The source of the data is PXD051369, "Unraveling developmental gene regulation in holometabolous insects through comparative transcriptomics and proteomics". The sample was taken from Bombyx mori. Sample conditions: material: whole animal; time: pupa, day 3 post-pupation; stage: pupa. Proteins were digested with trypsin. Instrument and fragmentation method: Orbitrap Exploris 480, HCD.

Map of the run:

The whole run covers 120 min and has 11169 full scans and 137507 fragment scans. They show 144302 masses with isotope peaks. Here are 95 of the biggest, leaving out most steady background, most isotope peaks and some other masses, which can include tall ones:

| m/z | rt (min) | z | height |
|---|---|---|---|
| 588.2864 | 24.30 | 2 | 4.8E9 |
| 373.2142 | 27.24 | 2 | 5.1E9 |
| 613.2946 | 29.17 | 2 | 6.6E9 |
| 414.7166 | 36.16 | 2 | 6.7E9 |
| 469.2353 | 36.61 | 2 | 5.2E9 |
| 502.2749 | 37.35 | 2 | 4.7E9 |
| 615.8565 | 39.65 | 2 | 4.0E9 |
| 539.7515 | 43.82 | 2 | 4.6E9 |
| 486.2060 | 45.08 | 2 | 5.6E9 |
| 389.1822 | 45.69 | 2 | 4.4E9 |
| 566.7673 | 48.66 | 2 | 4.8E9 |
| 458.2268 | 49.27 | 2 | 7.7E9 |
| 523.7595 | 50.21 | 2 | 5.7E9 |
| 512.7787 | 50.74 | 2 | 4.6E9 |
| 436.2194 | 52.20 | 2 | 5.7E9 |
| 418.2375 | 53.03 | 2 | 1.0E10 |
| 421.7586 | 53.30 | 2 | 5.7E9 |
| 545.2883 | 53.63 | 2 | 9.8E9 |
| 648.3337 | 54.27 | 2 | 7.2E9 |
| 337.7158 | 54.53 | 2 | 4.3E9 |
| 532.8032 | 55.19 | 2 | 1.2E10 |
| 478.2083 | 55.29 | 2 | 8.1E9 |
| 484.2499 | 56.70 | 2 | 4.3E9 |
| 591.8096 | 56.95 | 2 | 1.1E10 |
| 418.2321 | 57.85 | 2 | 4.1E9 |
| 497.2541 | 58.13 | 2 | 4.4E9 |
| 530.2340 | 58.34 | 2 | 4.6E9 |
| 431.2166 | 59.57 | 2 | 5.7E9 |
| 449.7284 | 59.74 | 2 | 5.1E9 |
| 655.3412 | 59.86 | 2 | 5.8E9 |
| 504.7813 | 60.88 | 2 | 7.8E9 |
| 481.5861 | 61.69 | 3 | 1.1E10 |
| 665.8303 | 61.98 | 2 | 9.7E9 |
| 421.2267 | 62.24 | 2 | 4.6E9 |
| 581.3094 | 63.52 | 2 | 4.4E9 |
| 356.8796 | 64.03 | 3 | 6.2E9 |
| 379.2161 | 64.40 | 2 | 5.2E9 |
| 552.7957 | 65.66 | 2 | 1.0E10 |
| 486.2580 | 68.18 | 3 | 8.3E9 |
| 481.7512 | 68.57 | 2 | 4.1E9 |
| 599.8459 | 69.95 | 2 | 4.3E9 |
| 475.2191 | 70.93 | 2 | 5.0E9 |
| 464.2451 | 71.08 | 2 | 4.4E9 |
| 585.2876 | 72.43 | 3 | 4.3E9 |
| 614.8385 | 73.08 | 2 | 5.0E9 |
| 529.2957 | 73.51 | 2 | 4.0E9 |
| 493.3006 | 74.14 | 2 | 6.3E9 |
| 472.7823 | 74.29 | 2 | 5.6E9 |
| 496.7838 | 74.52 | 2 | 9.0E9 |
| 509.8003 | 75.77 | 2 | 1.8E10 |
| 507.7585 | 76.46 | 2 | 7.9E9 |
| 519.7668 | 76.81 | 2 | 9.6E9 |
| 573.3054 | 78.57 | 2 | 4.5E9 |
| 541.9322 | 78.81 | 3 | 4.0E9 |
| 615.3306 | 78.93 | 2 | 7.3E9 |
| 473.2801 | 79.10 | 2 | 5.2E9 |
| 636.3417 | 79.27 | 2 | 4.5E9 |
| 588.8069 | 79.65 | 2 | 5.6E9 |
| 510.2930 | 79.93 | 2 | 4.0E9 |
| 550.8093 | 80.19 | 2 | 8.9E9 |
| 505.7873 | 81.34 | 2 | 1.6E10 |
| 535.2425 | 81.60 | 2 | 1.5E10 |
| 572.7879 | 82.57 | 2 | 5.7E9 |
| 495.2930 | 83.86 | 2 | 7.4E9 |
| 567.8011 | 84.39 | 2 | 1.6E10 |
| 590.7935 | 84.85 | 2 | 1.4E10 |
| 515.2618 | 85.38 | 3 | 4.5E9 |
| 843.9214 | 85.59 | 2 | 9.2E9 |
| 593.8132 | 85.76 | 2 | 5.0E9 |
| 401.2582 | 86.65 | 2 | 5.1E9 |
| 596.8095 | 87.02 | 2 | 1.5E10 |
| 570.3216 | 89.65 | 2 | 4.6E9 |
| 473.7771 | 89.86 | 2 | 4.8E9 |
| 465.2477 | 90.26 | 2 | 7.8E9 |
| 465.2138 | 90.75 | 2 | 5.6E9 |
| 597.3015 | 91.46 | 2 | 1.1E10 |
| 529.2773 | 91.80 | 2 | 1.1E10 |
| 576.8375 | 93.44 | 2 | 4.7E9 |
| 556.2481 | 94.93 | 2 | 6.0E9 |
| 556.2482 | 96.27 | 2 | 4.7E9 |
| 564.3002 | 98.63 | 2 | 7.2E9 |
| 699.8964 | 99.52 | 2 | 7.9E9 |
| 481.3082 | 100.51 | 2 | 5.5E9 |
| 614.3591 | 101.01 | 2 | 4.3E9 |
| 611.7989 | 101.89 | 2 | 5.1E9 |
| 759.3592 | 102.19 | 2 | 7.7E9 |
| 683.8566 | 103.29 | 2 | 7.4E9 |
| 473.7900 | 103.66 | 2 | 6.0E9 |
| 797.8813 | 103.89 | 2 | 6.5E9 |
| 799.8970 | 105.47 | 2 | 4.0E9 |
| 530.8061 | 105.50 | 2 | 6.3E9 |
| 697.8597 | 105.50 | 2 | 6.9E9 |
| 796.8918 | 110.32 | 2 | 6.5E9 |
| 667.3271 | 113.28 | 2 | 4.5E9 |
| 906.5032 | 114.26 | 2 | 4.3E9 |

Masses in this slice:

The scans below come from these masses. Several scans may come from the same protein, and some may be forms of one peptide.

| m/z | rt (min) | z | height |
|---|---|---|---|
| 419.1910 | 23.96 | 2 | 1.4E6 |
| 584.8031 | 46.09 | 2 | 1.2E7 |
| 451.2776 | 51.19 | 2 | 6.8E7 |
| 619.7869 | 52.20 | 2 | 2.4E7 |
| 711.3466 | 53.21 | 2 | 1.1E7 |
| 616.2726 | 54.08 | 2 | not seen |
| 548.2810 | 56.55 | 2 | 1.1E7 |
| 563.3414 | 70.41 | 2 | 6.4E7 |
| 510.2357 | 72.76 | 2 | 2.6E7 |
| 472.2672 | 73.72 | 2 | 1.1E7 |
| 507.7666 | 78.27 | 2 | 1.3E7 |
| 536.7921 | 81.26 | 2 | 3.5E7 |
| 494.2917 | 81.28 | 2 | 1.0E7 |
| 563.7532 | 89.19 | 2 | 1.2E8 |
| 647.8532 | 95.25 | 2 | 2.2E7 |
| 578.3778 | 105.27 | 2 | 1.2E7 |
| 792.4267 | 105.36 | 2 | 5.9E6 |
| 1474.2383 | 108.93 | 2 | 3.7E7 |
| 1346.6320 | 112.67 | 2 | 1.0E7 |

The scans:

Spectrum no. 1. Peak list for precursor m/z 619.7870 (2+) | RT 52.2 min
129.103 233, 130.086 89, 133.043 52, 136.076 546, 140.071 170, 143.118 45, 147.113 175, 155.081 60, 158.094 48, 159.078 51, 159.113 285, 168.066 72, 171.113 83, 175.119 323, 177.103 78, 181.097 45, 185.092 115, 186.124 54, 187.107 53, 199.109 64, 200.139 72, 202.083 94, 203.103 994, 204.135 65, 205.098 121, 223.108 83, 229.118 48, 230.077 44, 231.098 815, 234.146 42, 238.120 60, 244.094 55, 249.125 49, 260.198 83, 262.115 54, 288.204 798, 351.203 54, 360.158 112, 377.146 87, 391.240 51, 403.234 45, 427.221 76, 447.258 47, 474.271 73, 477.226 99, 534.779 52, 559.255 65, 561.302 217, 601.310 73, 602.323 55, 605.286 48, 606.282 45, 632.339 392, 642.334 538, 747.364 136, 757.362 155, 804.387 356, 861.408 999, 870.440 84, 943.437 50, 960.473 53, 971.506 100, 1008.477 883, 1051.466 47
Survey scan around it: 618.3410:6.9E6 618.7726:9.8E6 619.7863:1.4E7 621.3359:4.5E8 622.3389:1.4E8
Peak identities: y_1 +R 175.119; y_2 +L 288.204; y_3 +D 403.234; y_4 +A 474.271; y_5 +S 561.302; y_6 +A 632.339; y_7 +D 747.364; y_8 +G 804.387; y_9 +G 861.408; y_10 +F 1008.477; b_2 +TE 231.098; y_1-17 158.094; b_3-18 360.158; a_2 203.103; internal AS 159.078; internal FG-28 177.103; internal FG 205.098; internal DL 229.118; internal GGD 230.077; internal GDA 244.094; internal FGGD 377.146
Sequence: TEFGGDASADLR (confidence 99%)

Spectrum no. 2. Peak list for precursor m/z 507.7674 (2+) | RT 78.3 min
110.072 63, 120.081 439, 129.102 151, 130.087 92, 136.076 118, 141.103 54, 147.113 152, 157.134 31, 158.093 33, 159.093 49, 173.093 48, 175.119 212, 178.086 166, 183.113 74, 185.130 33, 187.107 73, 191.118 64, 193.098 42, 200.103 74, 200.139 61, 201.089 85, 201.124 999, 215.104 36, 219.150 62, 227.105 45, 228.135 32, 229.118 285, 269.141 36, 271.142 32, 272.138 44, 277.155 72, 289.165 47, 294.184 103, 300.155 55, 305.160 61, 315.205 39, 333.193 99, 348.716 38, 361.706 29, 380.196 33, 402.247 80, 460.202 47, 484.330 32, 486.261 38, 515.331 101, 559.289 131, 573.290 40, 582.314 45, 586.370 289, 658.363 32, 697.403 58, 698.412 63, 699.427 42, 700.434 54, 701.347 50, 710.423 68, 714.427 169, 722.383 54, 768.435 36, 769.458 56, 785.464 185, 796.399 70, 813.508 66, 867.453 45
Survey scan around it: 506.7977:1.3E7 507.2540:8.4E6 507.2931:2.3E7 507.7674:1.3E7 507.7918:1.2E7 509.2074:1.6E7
Peak identities: y_1 +K 147.113; y_2 +W 333.193; y_4 +PE 559.289; y_5 +V 658.363; b_2 +DI 229.118; y_1-18 129.102; y_1-17 130.087; y_4-18^2 271.142; a_2 201.124; imm(W) 159.093
Sequence: DIQVPEWK (confidence 75%)
Looks chimeric with: DLAQALINR (2+), giving y_1 175.119; y_2 289.165; b_3 300.155; y_3 402.247; y_4 515.331; y_5 586.370; y_6 714.427; y_7 785.464

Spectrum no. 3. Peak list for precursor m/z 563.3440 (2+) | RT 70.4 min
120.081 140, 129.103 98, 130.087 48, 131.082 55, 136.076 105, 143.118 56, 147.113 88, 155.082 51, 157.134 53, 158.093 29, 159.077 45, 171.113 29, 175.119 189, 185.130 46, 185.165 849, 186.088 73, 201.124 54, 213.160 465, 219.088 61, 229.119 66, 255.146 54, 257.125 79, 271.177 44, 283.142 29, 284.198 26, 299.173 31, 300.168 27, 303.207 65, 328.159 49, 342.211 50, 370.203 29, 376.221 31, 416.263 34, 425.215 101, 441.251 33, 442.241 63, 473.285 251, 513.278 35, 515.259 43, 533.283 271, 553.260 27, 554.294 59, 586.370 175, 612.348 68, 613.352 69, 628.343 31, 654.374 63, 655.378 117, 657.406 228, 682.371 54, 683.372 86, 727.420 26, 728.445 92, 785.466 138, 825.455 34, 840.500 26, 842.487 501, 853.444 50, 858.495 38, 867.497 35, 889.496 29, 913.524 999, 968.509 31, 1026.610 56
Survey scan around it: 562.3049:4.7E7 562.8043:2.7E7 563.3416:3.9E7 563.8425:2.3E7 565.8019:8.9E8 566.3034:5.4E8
Peak identities: none made
Sequence: no reliable match

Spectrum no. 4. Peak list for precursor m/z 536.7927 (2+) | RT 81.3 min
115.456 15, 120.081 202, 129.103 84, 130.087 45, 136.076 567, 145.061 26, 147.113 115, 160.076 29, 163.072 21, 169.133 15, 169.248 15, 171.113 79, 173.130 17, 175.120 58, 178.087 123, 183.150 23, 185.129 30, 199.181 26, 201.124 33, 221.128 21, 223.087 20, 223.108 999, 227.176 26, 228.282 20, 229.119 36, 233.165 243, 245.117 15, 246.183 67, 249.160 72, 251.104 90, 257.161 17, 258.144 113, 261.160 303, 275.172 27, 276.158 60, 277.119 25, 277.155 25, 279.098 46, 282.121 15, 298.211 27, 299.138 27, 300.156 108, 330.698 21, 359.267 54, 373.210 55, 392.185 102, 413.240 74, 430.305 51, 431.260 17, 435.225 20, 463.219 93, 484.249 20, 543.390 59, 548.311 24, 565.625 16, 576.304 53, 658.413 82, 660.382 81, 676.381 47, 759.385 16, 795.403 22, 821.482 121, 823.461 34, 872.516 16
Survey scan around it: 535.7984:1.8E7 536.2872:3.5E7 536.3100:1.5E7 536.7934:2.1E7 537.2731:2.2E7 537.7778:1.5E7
Peak identities: y_1 +K 147.113; y_2 +V 246.183; y_3 +L 359.267; y_4 +A 430.305; y_5 +L 543.390; y_6 +D 658.413; y_7 +Y 821.482; b_2 +SY 251.104; y_1-18 129.103; y_1-17 130.087; a_2 223.108; internal LA 185.129; internal DL-28 201.124; internal DL 229.119; internal YD 279.098; internal DLA 300.156; internal YDL 392.185; internal DLAL 413.240; internal YDLA 463.219; imm(Y) 136.076
Sequence: SYYDLALVK as its M+1 isotope (confidence 99%)

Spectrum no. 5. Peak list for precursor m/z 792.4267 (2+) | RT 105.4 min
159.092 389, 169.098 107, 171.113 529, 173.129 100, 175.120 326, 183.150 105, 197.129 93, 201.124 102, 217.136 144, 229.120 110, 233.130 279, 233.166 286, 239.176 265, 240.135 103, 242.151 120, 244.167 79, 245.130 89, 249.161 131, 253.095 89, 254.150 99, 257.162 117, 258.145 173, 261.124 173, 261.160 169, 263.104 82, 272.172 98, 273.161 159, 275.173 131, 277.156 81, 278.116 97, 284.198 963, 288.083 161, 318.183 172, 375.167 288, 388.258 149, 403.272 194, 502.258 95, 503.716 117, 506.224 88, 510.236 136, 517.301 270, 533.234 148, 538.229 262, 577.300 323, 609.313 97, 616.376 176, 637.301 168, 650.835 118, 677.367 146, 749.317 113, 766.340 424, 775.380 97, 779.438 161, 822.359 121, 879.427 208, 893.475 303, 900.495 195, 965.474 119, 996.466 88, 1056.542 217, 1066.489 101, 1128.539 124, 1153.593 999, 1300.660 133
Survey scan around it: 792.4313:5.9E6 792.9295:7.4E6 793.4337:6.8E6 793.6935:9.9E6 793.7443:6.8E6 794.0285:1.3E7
Peak identities: y_2 +QK 275.173; y_3 +I 388.258; y_4 +E 517.301; y_5 +V 616.376; y_6 +Y 779.438; y_7 +N 893.475; y_8 +Y 1056.542; y_9 +P 1153.593; y_9^2 577.300; y_10 +F 1300.660; y_10^2 650.835; b_2 +IG 171.113; b_3 +L 284.198; y_2-18 257.162; y_2-17 258.145; internal GLF 318.183; internal PYN 375.167; internal NYVE 506.224; internal PYNY 538.229; internal PYNYV 637.301; internal PYNYVE 766.340
Sequence: IGLFPYNYVEIQK (confidence 99%)

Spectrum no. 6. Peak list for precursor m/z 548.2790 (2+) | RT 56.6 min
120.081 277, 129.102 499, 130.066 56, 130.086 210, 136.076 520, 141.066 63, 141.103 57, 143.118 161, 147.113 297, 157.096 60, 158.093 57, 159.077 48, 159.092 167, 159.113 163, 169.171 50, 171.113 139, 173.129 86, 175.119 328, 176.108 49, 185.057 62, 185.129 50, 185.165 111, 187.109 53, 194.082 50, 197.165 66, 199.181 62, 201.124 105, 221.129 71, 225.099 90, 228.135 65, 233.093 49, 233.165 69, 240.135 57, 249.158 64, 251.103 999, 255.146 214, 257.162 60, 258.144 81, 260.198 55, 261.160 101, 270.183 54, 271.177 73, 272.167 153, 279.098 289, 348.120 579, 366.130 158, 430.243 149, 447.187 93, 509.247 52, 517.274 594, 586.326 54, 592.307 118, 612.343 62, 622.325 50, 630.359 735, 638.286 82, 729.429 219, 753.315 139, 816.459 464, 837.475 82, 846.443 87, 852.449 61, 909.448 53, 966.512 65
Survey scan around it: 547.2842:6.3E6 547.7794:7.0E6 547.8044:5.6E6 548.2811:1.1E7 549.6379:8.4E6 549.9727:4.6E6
Peak identities: y_1 +R 175.119; y_4 +GTP 430.243; y_5 +S 517.274; y_6 +I 630.359; y_7 +V 729.429; y_8 +S 816.459; b_2 +DY 279.098; b_3 +S 366.130; y_1-17 158.093; y_2-17 255.146; y_6-18 612.343; b_3-18 348.120; b_4-18 447.187; a_2 251.103; internal GT-18 141.066; internal GT 159.077; internal SV-28 159.113; internal IS-28 173.129; internal SV 187.109; internal IS 201.124; internal ISG-18 240.135; internal ISG 258.144; imm(Y) 136.076
Sequence: DYSVISGTPR as its M+1 isotope (confidence 99%)

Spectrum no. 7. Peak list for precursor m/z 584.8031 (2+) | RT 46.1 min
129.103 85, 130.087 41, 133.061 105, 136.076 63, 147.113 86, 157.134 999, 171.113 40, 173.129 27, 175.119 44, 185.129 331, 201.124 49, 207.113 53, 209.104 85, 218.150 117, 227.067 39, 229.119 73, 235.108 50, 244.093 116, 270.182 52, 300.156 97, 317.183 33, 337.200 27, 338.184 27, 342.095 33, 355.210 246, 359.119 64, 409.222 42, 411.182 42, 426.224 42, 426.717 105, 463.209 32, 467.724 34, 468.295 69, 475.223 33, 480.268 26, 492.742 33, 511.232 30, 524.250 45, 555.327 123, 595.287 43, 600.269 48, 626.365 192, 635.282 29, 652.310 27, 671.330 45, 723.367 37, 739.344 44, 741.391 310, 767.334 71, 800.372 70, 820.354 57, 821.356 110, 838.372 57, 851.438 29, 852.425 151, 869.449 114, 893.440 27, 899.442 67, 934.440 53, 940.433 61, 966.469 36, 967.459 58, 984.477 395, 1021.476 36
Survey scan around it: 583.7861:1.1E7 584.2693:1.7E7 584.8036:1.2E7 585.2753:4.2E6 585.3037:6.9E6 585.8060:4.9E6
Peak identities: none made
Sequence: unidentified

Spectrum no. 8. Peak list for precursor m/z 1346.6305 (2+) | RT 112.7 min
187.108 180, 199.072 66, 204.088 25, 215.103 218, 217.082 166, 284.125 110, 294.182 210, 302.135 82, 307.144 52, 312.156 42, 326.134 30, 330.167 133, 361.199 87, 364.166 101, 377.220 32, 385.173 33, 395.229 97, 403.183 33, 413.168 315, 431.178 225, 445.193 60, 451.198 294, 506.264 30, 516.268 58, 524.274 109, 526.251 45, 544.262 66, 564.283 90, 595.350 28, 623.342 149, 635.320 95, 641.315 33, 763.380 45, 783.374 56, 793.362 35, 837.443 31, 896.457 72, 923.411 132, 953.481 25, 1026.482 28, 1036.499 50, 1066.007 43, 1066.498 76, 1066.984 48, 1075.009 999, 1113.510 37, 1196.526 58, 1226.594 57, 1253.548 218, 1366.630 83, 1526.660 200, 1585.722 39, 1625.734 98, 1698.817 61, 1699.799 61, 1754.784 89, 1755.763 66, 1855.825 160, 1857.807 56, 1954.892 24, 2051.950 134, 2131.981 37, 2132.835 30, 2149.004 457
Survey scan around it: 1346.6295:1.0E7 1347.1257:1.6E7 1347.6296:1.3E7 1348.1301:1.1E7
Peak identities: none made
Sequence: none found

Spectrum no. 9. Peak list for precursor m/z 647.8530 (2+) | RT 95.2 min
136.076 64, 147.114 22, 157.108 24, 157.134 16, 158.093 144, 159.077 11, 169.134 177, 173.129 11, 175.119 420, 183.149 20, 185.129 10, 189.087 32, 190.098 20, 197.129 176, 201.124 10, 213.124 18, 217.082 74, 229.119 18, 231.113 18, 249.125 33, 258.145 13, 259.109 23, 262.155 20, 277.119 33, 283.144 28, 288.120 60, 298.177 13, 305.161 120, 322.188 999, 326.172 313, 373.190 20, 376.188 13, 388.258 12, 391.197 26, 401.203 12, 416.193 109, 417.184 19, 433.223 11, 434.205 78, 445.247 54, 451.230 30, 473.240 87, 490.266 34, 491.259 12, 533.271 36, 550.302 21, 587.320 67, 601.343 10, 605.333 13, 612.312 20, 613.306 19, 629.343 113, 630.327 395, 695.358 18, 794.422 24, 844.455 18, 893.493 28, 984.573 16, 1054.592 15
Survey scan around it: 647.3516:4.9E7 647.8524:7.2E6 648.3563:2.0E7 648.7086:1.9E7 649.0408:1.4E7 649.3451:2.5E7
Peak identities: none made
Sequence: not identified
Several fragments fit a peptide of similar m/z: SEAIVVC(cam)FLQK (2+), giving y_1 147.114; b_2 217.082; b_3 288.120; y_3 388.258; b_4 401.203; y_5 695.358; y_6 794.422; y_7 893.493

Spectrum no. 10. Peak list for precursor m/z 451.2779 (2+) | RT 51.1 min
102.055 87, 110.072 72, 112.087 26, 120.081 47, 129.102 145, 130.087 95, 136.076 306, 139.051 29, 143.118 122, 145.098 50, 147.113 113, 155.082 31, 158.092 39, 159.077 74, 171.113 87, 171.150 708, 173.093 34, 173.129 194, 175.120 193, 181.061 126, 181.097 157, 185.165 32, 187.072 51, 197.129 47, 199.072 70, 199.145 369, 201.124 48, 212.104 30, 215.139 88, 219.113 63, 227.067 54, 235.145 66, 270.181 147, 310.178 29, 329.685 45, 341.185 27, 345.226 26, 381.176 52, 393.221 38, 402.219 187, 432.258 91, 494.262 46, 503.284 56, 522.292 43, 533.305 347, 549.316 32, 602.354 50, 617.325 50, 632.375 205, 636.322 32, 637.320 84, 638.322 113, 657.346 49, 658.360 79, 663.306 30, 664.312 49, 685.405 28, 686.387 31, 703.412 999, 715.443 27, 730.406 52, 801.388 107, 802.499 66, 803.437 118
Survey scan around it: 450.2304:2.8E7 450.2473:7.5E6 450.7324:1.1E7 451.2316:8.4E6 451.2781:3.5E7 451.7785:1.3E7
Peak identities: y_1 +R 175.120; y_3 +IG 345.226; y_4 +S 432.258; y_5 +T 533.305; y_6 +V 632.375; y_7 +A 703.412; b_2 +VV 199.145; b_3 +A 270.181; y_1-17 158.092; y_7-18 685.405; y_7-17 686.387; a_2 171.150; internal VA-28 143.118; internal VA 171.113; internal VT-28 173.129; internal VT 201.124; imm(R-17) 112.087
Sequence: VVAVTSIGR (confidence 99%)

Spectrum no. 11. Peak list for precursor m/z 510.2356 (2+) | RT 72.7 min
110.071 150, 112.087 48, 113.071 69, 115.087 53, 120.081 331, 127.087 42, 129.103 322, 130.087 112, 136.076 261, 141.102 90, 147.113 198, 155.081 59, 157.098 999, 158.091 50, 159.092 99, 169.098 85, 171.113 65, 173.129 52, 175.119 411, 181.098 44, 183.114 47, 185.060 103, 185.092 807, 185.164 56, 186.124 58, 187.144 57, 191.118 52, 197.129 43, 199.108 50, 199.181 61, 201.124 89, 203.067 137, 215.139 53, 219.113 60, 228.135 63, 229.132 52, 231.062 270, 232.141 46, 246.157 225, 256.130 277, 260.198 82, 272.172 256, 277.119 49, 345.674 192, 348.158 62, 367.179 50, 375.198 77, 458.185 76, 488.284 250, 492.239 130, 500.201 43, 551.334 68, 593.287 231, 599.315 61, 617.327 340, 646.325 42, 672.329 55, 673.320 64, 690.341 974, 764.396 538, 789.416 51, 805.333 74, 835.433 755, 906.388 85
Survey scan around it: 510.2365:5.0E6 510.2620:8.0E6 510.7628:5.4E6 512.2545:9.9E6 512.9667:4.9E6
Peak identities: y_1 +R 175.119; y_3 +WM 492.239; y_4 +T 593.287; y_5 +P 690.341; y_5^2 345.674; y_6 +V 789.416; b_2 +DD 231.062; y_1-17 158.091; y_5-18 672.329; y_5-17 673.320; a_2 203.067; imm(R-17) 112.087; imm(W) 159.092
Sequence: DDVPTWMR (confidence 99%)

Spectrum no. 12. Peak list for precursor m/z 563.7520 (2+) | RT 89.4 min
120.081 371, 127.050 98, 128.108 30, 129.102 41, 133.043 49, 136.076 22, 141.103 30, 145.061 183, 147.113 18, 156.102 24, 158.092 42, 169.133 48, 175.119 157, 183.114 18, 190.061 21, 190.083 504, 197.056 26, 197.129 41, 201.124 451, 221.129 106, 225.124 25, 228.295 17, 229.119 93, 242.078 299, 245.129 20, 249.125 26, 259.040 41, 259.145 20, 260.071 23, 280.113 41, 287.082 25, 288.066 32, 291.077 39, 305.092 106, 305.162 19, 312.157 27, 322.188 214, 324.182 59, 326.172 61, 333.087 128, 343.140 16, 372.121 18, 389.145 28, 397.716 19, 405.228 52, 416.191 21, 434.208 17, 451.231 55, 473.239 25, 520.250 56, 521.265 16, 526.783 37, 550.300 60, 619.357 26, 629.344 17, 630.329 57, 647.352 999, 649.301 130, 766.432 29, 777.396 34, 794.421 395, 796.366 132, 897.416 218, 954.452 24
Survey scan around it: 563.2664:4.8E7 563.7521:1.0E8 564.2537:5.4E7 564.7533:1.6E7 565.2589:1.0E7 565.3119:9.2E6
Peak identities: none made
Sequence: none found

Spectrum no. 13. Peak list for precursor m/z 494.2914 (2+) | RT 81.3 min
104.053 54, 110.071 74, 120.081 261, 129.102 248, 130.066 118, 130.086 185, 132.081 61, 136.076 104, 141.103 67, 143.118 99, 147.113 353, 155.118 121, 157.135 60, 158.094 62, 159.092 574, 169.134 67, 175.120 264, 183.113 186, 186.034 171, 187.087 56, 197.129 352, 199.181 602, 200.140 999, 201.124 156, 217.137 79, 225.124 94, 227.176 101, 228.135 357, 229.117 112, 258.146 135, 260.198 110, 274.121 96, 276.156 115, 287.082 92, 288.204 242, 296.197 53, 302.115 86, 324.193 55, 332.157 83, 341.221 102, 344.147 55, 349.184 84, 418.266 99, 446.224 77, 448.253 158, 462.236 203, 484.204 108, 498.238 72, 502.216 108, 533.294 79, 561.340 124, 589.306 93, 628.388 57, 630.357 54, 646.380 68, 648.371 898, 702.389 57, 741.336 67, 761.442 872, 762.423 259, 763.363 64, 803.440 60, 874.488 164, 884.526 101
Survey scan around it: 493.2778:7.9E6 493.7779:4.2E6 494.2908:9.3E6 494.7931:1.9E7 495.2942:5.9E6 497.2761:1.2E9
Peak identities: y_1 +K 147.113; y_2 +L 260.198; y_4 +SA 418.266; y_5 +D 533.294; y_6 +L 646.380; y_8 +ID 874.488; b_2 +II 227.176; y_1-18 129.102; y_1-17 130.086; y_4-17^2 201.124; y_5-18^2 258.146; b_3-18 324.193; a_2 199.181
Sequence: IIDLDSALK (confidence 98%)

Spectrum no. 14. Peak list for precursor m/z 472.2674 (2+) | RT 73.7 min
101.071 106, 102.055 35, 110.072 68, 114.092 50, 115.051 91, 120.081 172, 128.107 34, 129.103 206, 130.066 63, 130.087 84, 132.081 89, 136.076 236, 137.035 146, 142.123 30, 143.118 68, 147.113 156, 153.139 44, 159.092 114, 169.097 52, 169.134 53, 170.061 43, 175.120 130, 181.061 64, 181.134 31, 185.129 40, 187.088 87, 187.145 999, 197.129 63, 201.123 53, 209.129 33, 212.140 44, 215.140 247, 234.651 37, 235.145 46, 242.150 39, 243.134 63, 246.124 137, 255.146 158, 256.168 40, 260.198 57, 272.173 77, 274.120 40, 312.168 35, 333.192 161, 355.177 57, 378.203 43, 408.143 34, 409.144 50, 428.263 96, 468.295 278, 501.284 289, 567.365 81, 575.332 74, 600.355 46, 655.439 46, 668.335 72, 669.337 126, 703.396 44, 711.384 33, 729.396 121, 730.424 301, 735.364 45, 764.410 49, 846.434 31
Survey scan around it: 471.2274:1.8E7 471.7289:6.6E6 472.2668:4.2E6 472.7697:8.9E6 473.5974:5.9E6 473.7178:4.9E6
Peak identities: y_1 +K 147.113; y_2 +W 333.192; y_4 +PA 501.284; y_5 +V 600.355; y_6 +E 729.396; b_2 +TI 215.140; y_1-18 129.103; y_1-17 130.087; y_6-18 711.384; b_2-18 197.129; a_2 187.145; internal PAW 355.177; imm(E) 102.055; imm(W) 159.092
Sequence: TIEVPAWK (confidence 99%)

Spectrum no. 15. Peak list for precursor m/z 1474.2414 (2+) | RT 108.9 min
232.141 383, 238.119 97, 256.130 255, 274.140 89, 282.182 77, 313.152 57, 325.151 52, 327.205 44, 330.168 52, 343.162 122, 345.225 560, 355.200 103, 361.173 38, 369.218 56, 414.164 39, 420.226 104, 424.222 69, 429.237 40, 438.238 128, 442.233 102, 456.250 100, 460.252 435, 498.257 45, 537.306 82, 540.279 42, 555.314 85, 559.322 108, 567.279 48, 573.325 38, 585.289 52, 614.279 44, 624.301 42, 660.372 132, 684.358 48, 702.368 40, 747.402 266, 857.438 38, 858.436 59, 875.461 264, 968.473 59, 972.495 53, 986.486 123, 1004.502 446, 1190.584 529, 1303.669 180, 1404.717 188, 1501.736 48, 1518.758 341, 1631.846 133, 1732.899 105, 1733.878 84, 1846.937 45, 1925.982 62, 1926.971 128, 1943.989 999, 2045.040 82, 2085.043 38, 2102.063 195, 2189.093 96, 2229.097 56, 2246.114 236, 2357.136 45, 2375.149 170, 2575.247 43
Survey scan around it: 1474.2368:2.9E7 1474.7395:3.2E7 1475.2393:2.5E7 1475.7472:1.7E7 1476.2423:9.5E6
Peak identities: y_2 +GR 232.141; y_3 +L 345.225; y_4 +D 460.252; y_5 +V 559.322; y_6 +T 660.372; y_7 +S 747.402; y_8 +Q 875.461; y_10 +WE 1190.584; y_11 +L 1303.669; y_12 +T 1404.717; y_13 +N 1518.758; y_14 +L 1631.846; y_15 +T 1732.899; y_16 +N 1846.937; y_17^2 +P 972.495; y_18 +T 2045.040; y_19 +G 2102.063; y_20 +S 2189.093; y_21 +G 2246.114; y_22 +E 2375.149; y_24 +SI 2575.247; b_3 +VSS 274.140; b_6 +VSI 573.325; b_7 +E 702.368; b_11 1004.502; b_19 1943.989; y_8-17 858.436; y_13-17 1501.736; y_19-17 2085.043; y_21-17 2229.097; y_22-18 2357.136; b_3-18 256.130; b_4-18 355.200; b_5-18 442.233; b_6-18 555.314; b_7-18 684.358; b_11-18 986.486; b_19-18 1925.982; b_19-17 1926.971; internal TPN 313.152; internal SIE 330.168; internal SGTP 343.162; internal SSVS 361.173; internal VSIE 429.237; internal PNTLN 540.279
Sequence: VSSVSIEGSGTPNTLNTLWEQSTVDLGR (confidence 75%)

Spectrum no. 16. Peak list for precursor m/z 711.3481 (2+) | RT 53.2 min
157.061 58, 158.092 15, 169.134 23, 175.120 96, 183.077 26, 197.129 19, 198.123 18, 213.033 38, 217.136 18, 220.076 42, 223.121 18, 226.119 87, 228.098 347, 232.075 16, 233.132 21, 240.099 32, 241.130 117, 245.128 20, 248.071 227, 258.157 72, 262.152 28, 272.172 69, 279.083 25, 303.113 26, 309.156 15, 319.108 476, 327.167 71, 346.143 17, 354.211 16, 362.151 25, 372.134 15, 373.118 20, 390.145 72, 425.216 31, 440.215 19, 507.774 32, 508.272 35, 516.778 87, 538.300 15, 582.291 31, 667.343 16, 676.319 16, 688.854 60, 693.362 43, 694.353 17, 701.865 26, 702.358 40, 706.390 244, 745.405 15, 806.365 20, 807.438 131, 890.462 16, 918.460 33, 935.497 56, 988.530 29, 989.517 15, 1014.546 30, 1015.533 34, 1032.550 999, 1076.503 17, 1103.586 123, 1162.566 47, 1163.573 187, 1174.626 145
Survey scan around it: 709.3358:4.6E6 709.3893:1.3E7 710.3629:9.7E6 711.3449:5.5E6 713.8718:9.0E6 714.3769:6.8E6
Peak identities: y_1 +R 175.120; y_2 +S 262.152; y_3 +Y 425.216; y_4 +L 538.300; y_6 +PA 706.390; y_7 +T 807.438; y_8 +Q 935.497; y_9 +P 1032.550; y_9^2 516.778; y_10 +A 1103.586; y_11 +A 1174.626; b_2 +SC(cam) 248.071; b_3 +A 319.108; b_4 +A 390.145; y_1-17 158.092; y_2-17 245.128; y_9-18 1014.546; y_9-17 1015.533; y_9-18^2 507.774; b_4-18 372.134; a_2 220.076; a_4 362.151; internal PQ-28 198.123; internal PQ 226.119; internal C(cam)A 232.075; internal C(cam)AA 303.113; internal PQT-18 309.156; internal PQT 327.167; y_9-18^2 isotope 508.272
Sequence: SC(cam)AAPQTPALYSR (confidence 99%)

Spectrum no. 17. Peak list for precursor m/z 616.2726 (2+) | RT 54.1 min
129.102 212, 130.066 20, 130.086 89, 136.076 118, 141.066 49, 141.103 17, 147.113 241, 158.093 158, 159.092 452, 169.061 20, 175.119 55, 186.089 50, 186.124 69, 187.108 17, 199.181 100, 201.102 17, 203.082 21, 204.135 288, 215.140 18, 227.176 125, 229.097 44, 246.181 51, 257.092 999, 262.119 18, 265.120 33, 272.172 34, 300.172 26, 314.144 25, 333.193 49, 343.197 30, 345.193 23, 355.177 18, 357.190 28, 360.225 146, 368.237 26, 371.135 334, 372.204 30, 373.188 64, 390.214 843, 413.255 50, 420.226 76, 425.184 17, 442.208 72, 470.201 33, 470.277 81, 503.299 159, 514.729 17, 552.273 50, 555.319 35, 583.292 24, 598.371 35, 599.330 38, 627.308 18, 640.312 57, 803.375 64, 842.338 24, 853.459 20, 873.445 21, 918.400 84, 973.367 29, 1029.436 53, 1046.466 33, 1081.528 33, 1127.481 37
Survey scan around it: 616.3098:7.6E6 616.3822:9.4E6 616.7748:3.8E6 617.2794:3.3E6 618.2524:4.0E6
Peak identities: y_1 +K 147.113; y_2 +W 333.193; y_3 +S 420.226; y_4 +Y 583.292; y_5 +G 640.312; y_6 +Y 803.375; y_7 +D 918.400; y_8 +Q 1046.466; b_2 +NA 186.089; b_3 +Q 314.144; y_1-18 129.102; y_1-17 130.086; y_8-17 1029.436; y_8-18^2 514.729; b_2-17 169.061; a_2 158.093; imm(Y) 136.076; imm(W) 159.092
Sequence: NAQDYGYSWK (confidence 99%)

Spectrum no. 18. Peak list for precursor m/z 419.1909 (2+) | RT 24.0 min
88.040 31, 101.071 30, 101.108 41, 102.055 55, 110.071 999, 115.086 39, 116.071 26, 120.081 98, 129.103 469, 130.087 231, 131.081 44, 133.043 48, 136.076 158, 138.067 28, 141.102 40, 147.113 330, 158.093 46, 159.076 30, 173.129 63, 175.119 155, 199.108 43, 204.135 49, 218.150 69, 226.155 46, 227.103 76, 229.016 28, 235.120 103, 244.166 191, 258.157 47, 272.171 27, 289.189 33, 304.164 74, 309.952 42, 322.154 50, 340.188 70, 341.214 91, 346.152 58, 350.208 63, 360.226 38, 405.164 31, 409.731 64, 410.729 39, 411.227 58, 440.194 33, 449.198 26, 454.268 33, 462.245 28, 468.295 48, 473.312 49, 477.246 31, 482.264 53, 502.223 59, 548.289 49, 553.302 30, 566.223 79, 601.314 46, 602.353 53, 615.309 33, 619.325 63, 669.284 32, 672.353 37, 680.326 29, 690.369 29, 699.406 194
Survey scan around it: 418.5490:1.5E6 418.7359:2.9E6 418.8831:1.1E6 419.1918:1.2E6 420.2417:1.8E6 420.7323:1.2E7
Peak identities: y_1 +R 175.119; y_2 +M(ox) 322.154; y_4 +ED 566.223; b_2 +AS 159.076; y_1-17 158.093; y_2-64 258.157; y_4-64 502.223; y_5-64 615.309; a_2 131.081; a_3 244.166; imm(D) 88.040; imm(E) 102.055
Sequence: ASIEDM(ox)R (confidence 90%)
Looks chimeric with: HPELAAAK (2+), giving y_1 147.113; y_2 218.150; b_2 235.120; y_3 289.189; y_4 360.226; b_4 477.246; y_6 602.353; y_7 699.406

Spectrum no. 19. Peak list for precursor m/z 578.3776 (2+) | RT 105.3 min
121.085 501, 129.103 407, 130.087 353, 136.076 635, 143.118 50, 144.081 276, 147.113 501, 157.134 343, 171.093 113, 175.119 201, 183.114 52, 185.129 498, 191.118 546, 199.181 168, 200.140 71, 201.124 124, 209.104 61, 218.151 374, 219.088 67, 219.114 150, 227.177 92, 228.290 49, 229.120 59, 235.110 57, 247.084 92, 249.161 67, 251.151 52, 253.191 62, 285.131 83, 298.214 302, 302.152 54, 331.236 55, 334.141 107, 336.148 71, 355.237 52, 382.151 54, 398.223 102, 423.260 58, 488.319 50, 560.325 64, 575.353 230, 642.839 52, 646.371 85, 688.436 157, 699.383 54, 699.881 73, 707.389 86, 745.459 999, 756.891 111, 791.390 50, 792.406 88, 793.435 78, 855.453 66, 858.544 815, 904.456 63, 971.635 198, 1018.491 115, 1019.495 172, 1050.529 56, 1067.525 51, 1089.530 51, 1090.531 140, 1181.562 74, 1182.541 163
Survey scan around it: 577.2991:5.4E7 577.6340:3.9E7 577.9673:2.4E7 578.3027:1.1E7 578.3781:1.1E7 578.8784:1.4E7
Peak identities: y_1 +R 175.119; y_4 +TVI 488.319; y_5 +S 575.353; y_6 +I 688.436; y_7 +G 745.459; y_8 +L 858.544; y_9 +I 971.635; b_2 +AL 185.129; b_3 +I 298.214; a_2 157.134
Sequence: ALILGISTVIR (confidence 99%)

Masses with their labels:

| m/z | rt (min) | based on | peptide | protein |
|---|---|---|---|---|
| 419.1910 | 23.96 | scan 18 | ASIEDM(ox)R | Calcium channel flower (A0A8R2G9G3) |
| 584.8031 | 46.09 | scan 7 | unknown | - |
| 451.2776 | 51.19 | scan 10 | VVAVTSIGR | Peptidase S1 domain-containing protein (A0A8R2LZE2) |
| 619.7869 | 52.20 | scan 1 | TEFGGDASADLR | Peptidase S1 domain-containing protein (A0A8R2LZE2) |
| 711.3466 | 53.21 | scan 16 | SC(cam)AAPQTPALYSR | Peptidase S1 domain-containing protein (A0A8R2LZE2) |
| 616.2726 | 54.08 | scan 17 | NAQDYGYSWK | Peptidase S1 domain-containing protein (A0A8R2LZE2) |
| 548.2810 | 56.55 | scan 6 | DYSVISGTPR as its M+1 isotope | Peptidase S1 domain-containing protein (A0A8R2LZE2) |
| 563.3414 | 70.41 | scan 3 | unknown | - |
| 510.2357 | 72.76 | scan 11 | DDVPTWMR | Calcium channel flower (A0A8R2G9G3) |
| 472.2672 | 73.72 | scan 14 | TIEVPAWK | Uncharacterized protein (A0A8R1WRJ5) |
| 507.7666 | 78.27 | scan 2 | DIQVPEWK (uncertain) | Uncharacterized protein (A0A8R1WRJ5), if the peptide is right |
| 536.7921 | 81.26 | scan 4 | SYYDLALVK as its M+1 isotope | Peptidase S1 domain-containing protein (A0A8R2LZE2) |
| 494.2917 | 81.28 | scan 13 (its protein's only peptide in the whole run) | IIDLDSALK | Mitochondrial ribosomal protein S11 (A0A8R1WJU5) (rests on one peptide) |
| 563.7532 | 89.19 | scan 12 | unknown | - |
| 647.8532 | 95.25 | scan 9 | unknown | - |
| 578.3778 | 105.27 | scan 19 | ALILGISTVIR | Peptidase S1 domain-containing protein (A0A8R2LZE2) |
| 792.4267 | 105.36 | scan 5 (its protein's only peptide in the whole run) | IGLFPYNYVEIQK | Uncharacterized protein (A0A8R2R066) (rests on one peptide) |
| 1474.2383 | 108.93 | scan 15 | VSSVSIEGSGTPNTLNTLWEQSTVDLGR (uncertain) | - |
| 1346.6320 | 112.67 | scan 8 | unknown | - |

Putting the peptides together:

- Scans 1, 4, 6, 10, 16, 17 and 19: 7 peptides of Peptidase S1 domain-containing protein (A0A8R2LZE2). These scans cover residues 144-153, 176-185, 199-209, 218-226, 260-271 and 333-354 of its 627 residues.
- Scans 11 and 18: 2 peptides of Calcium channel flower (A0A8R2G9G3). These scans cover residues 22-29 and 149-155 of its 191 residues.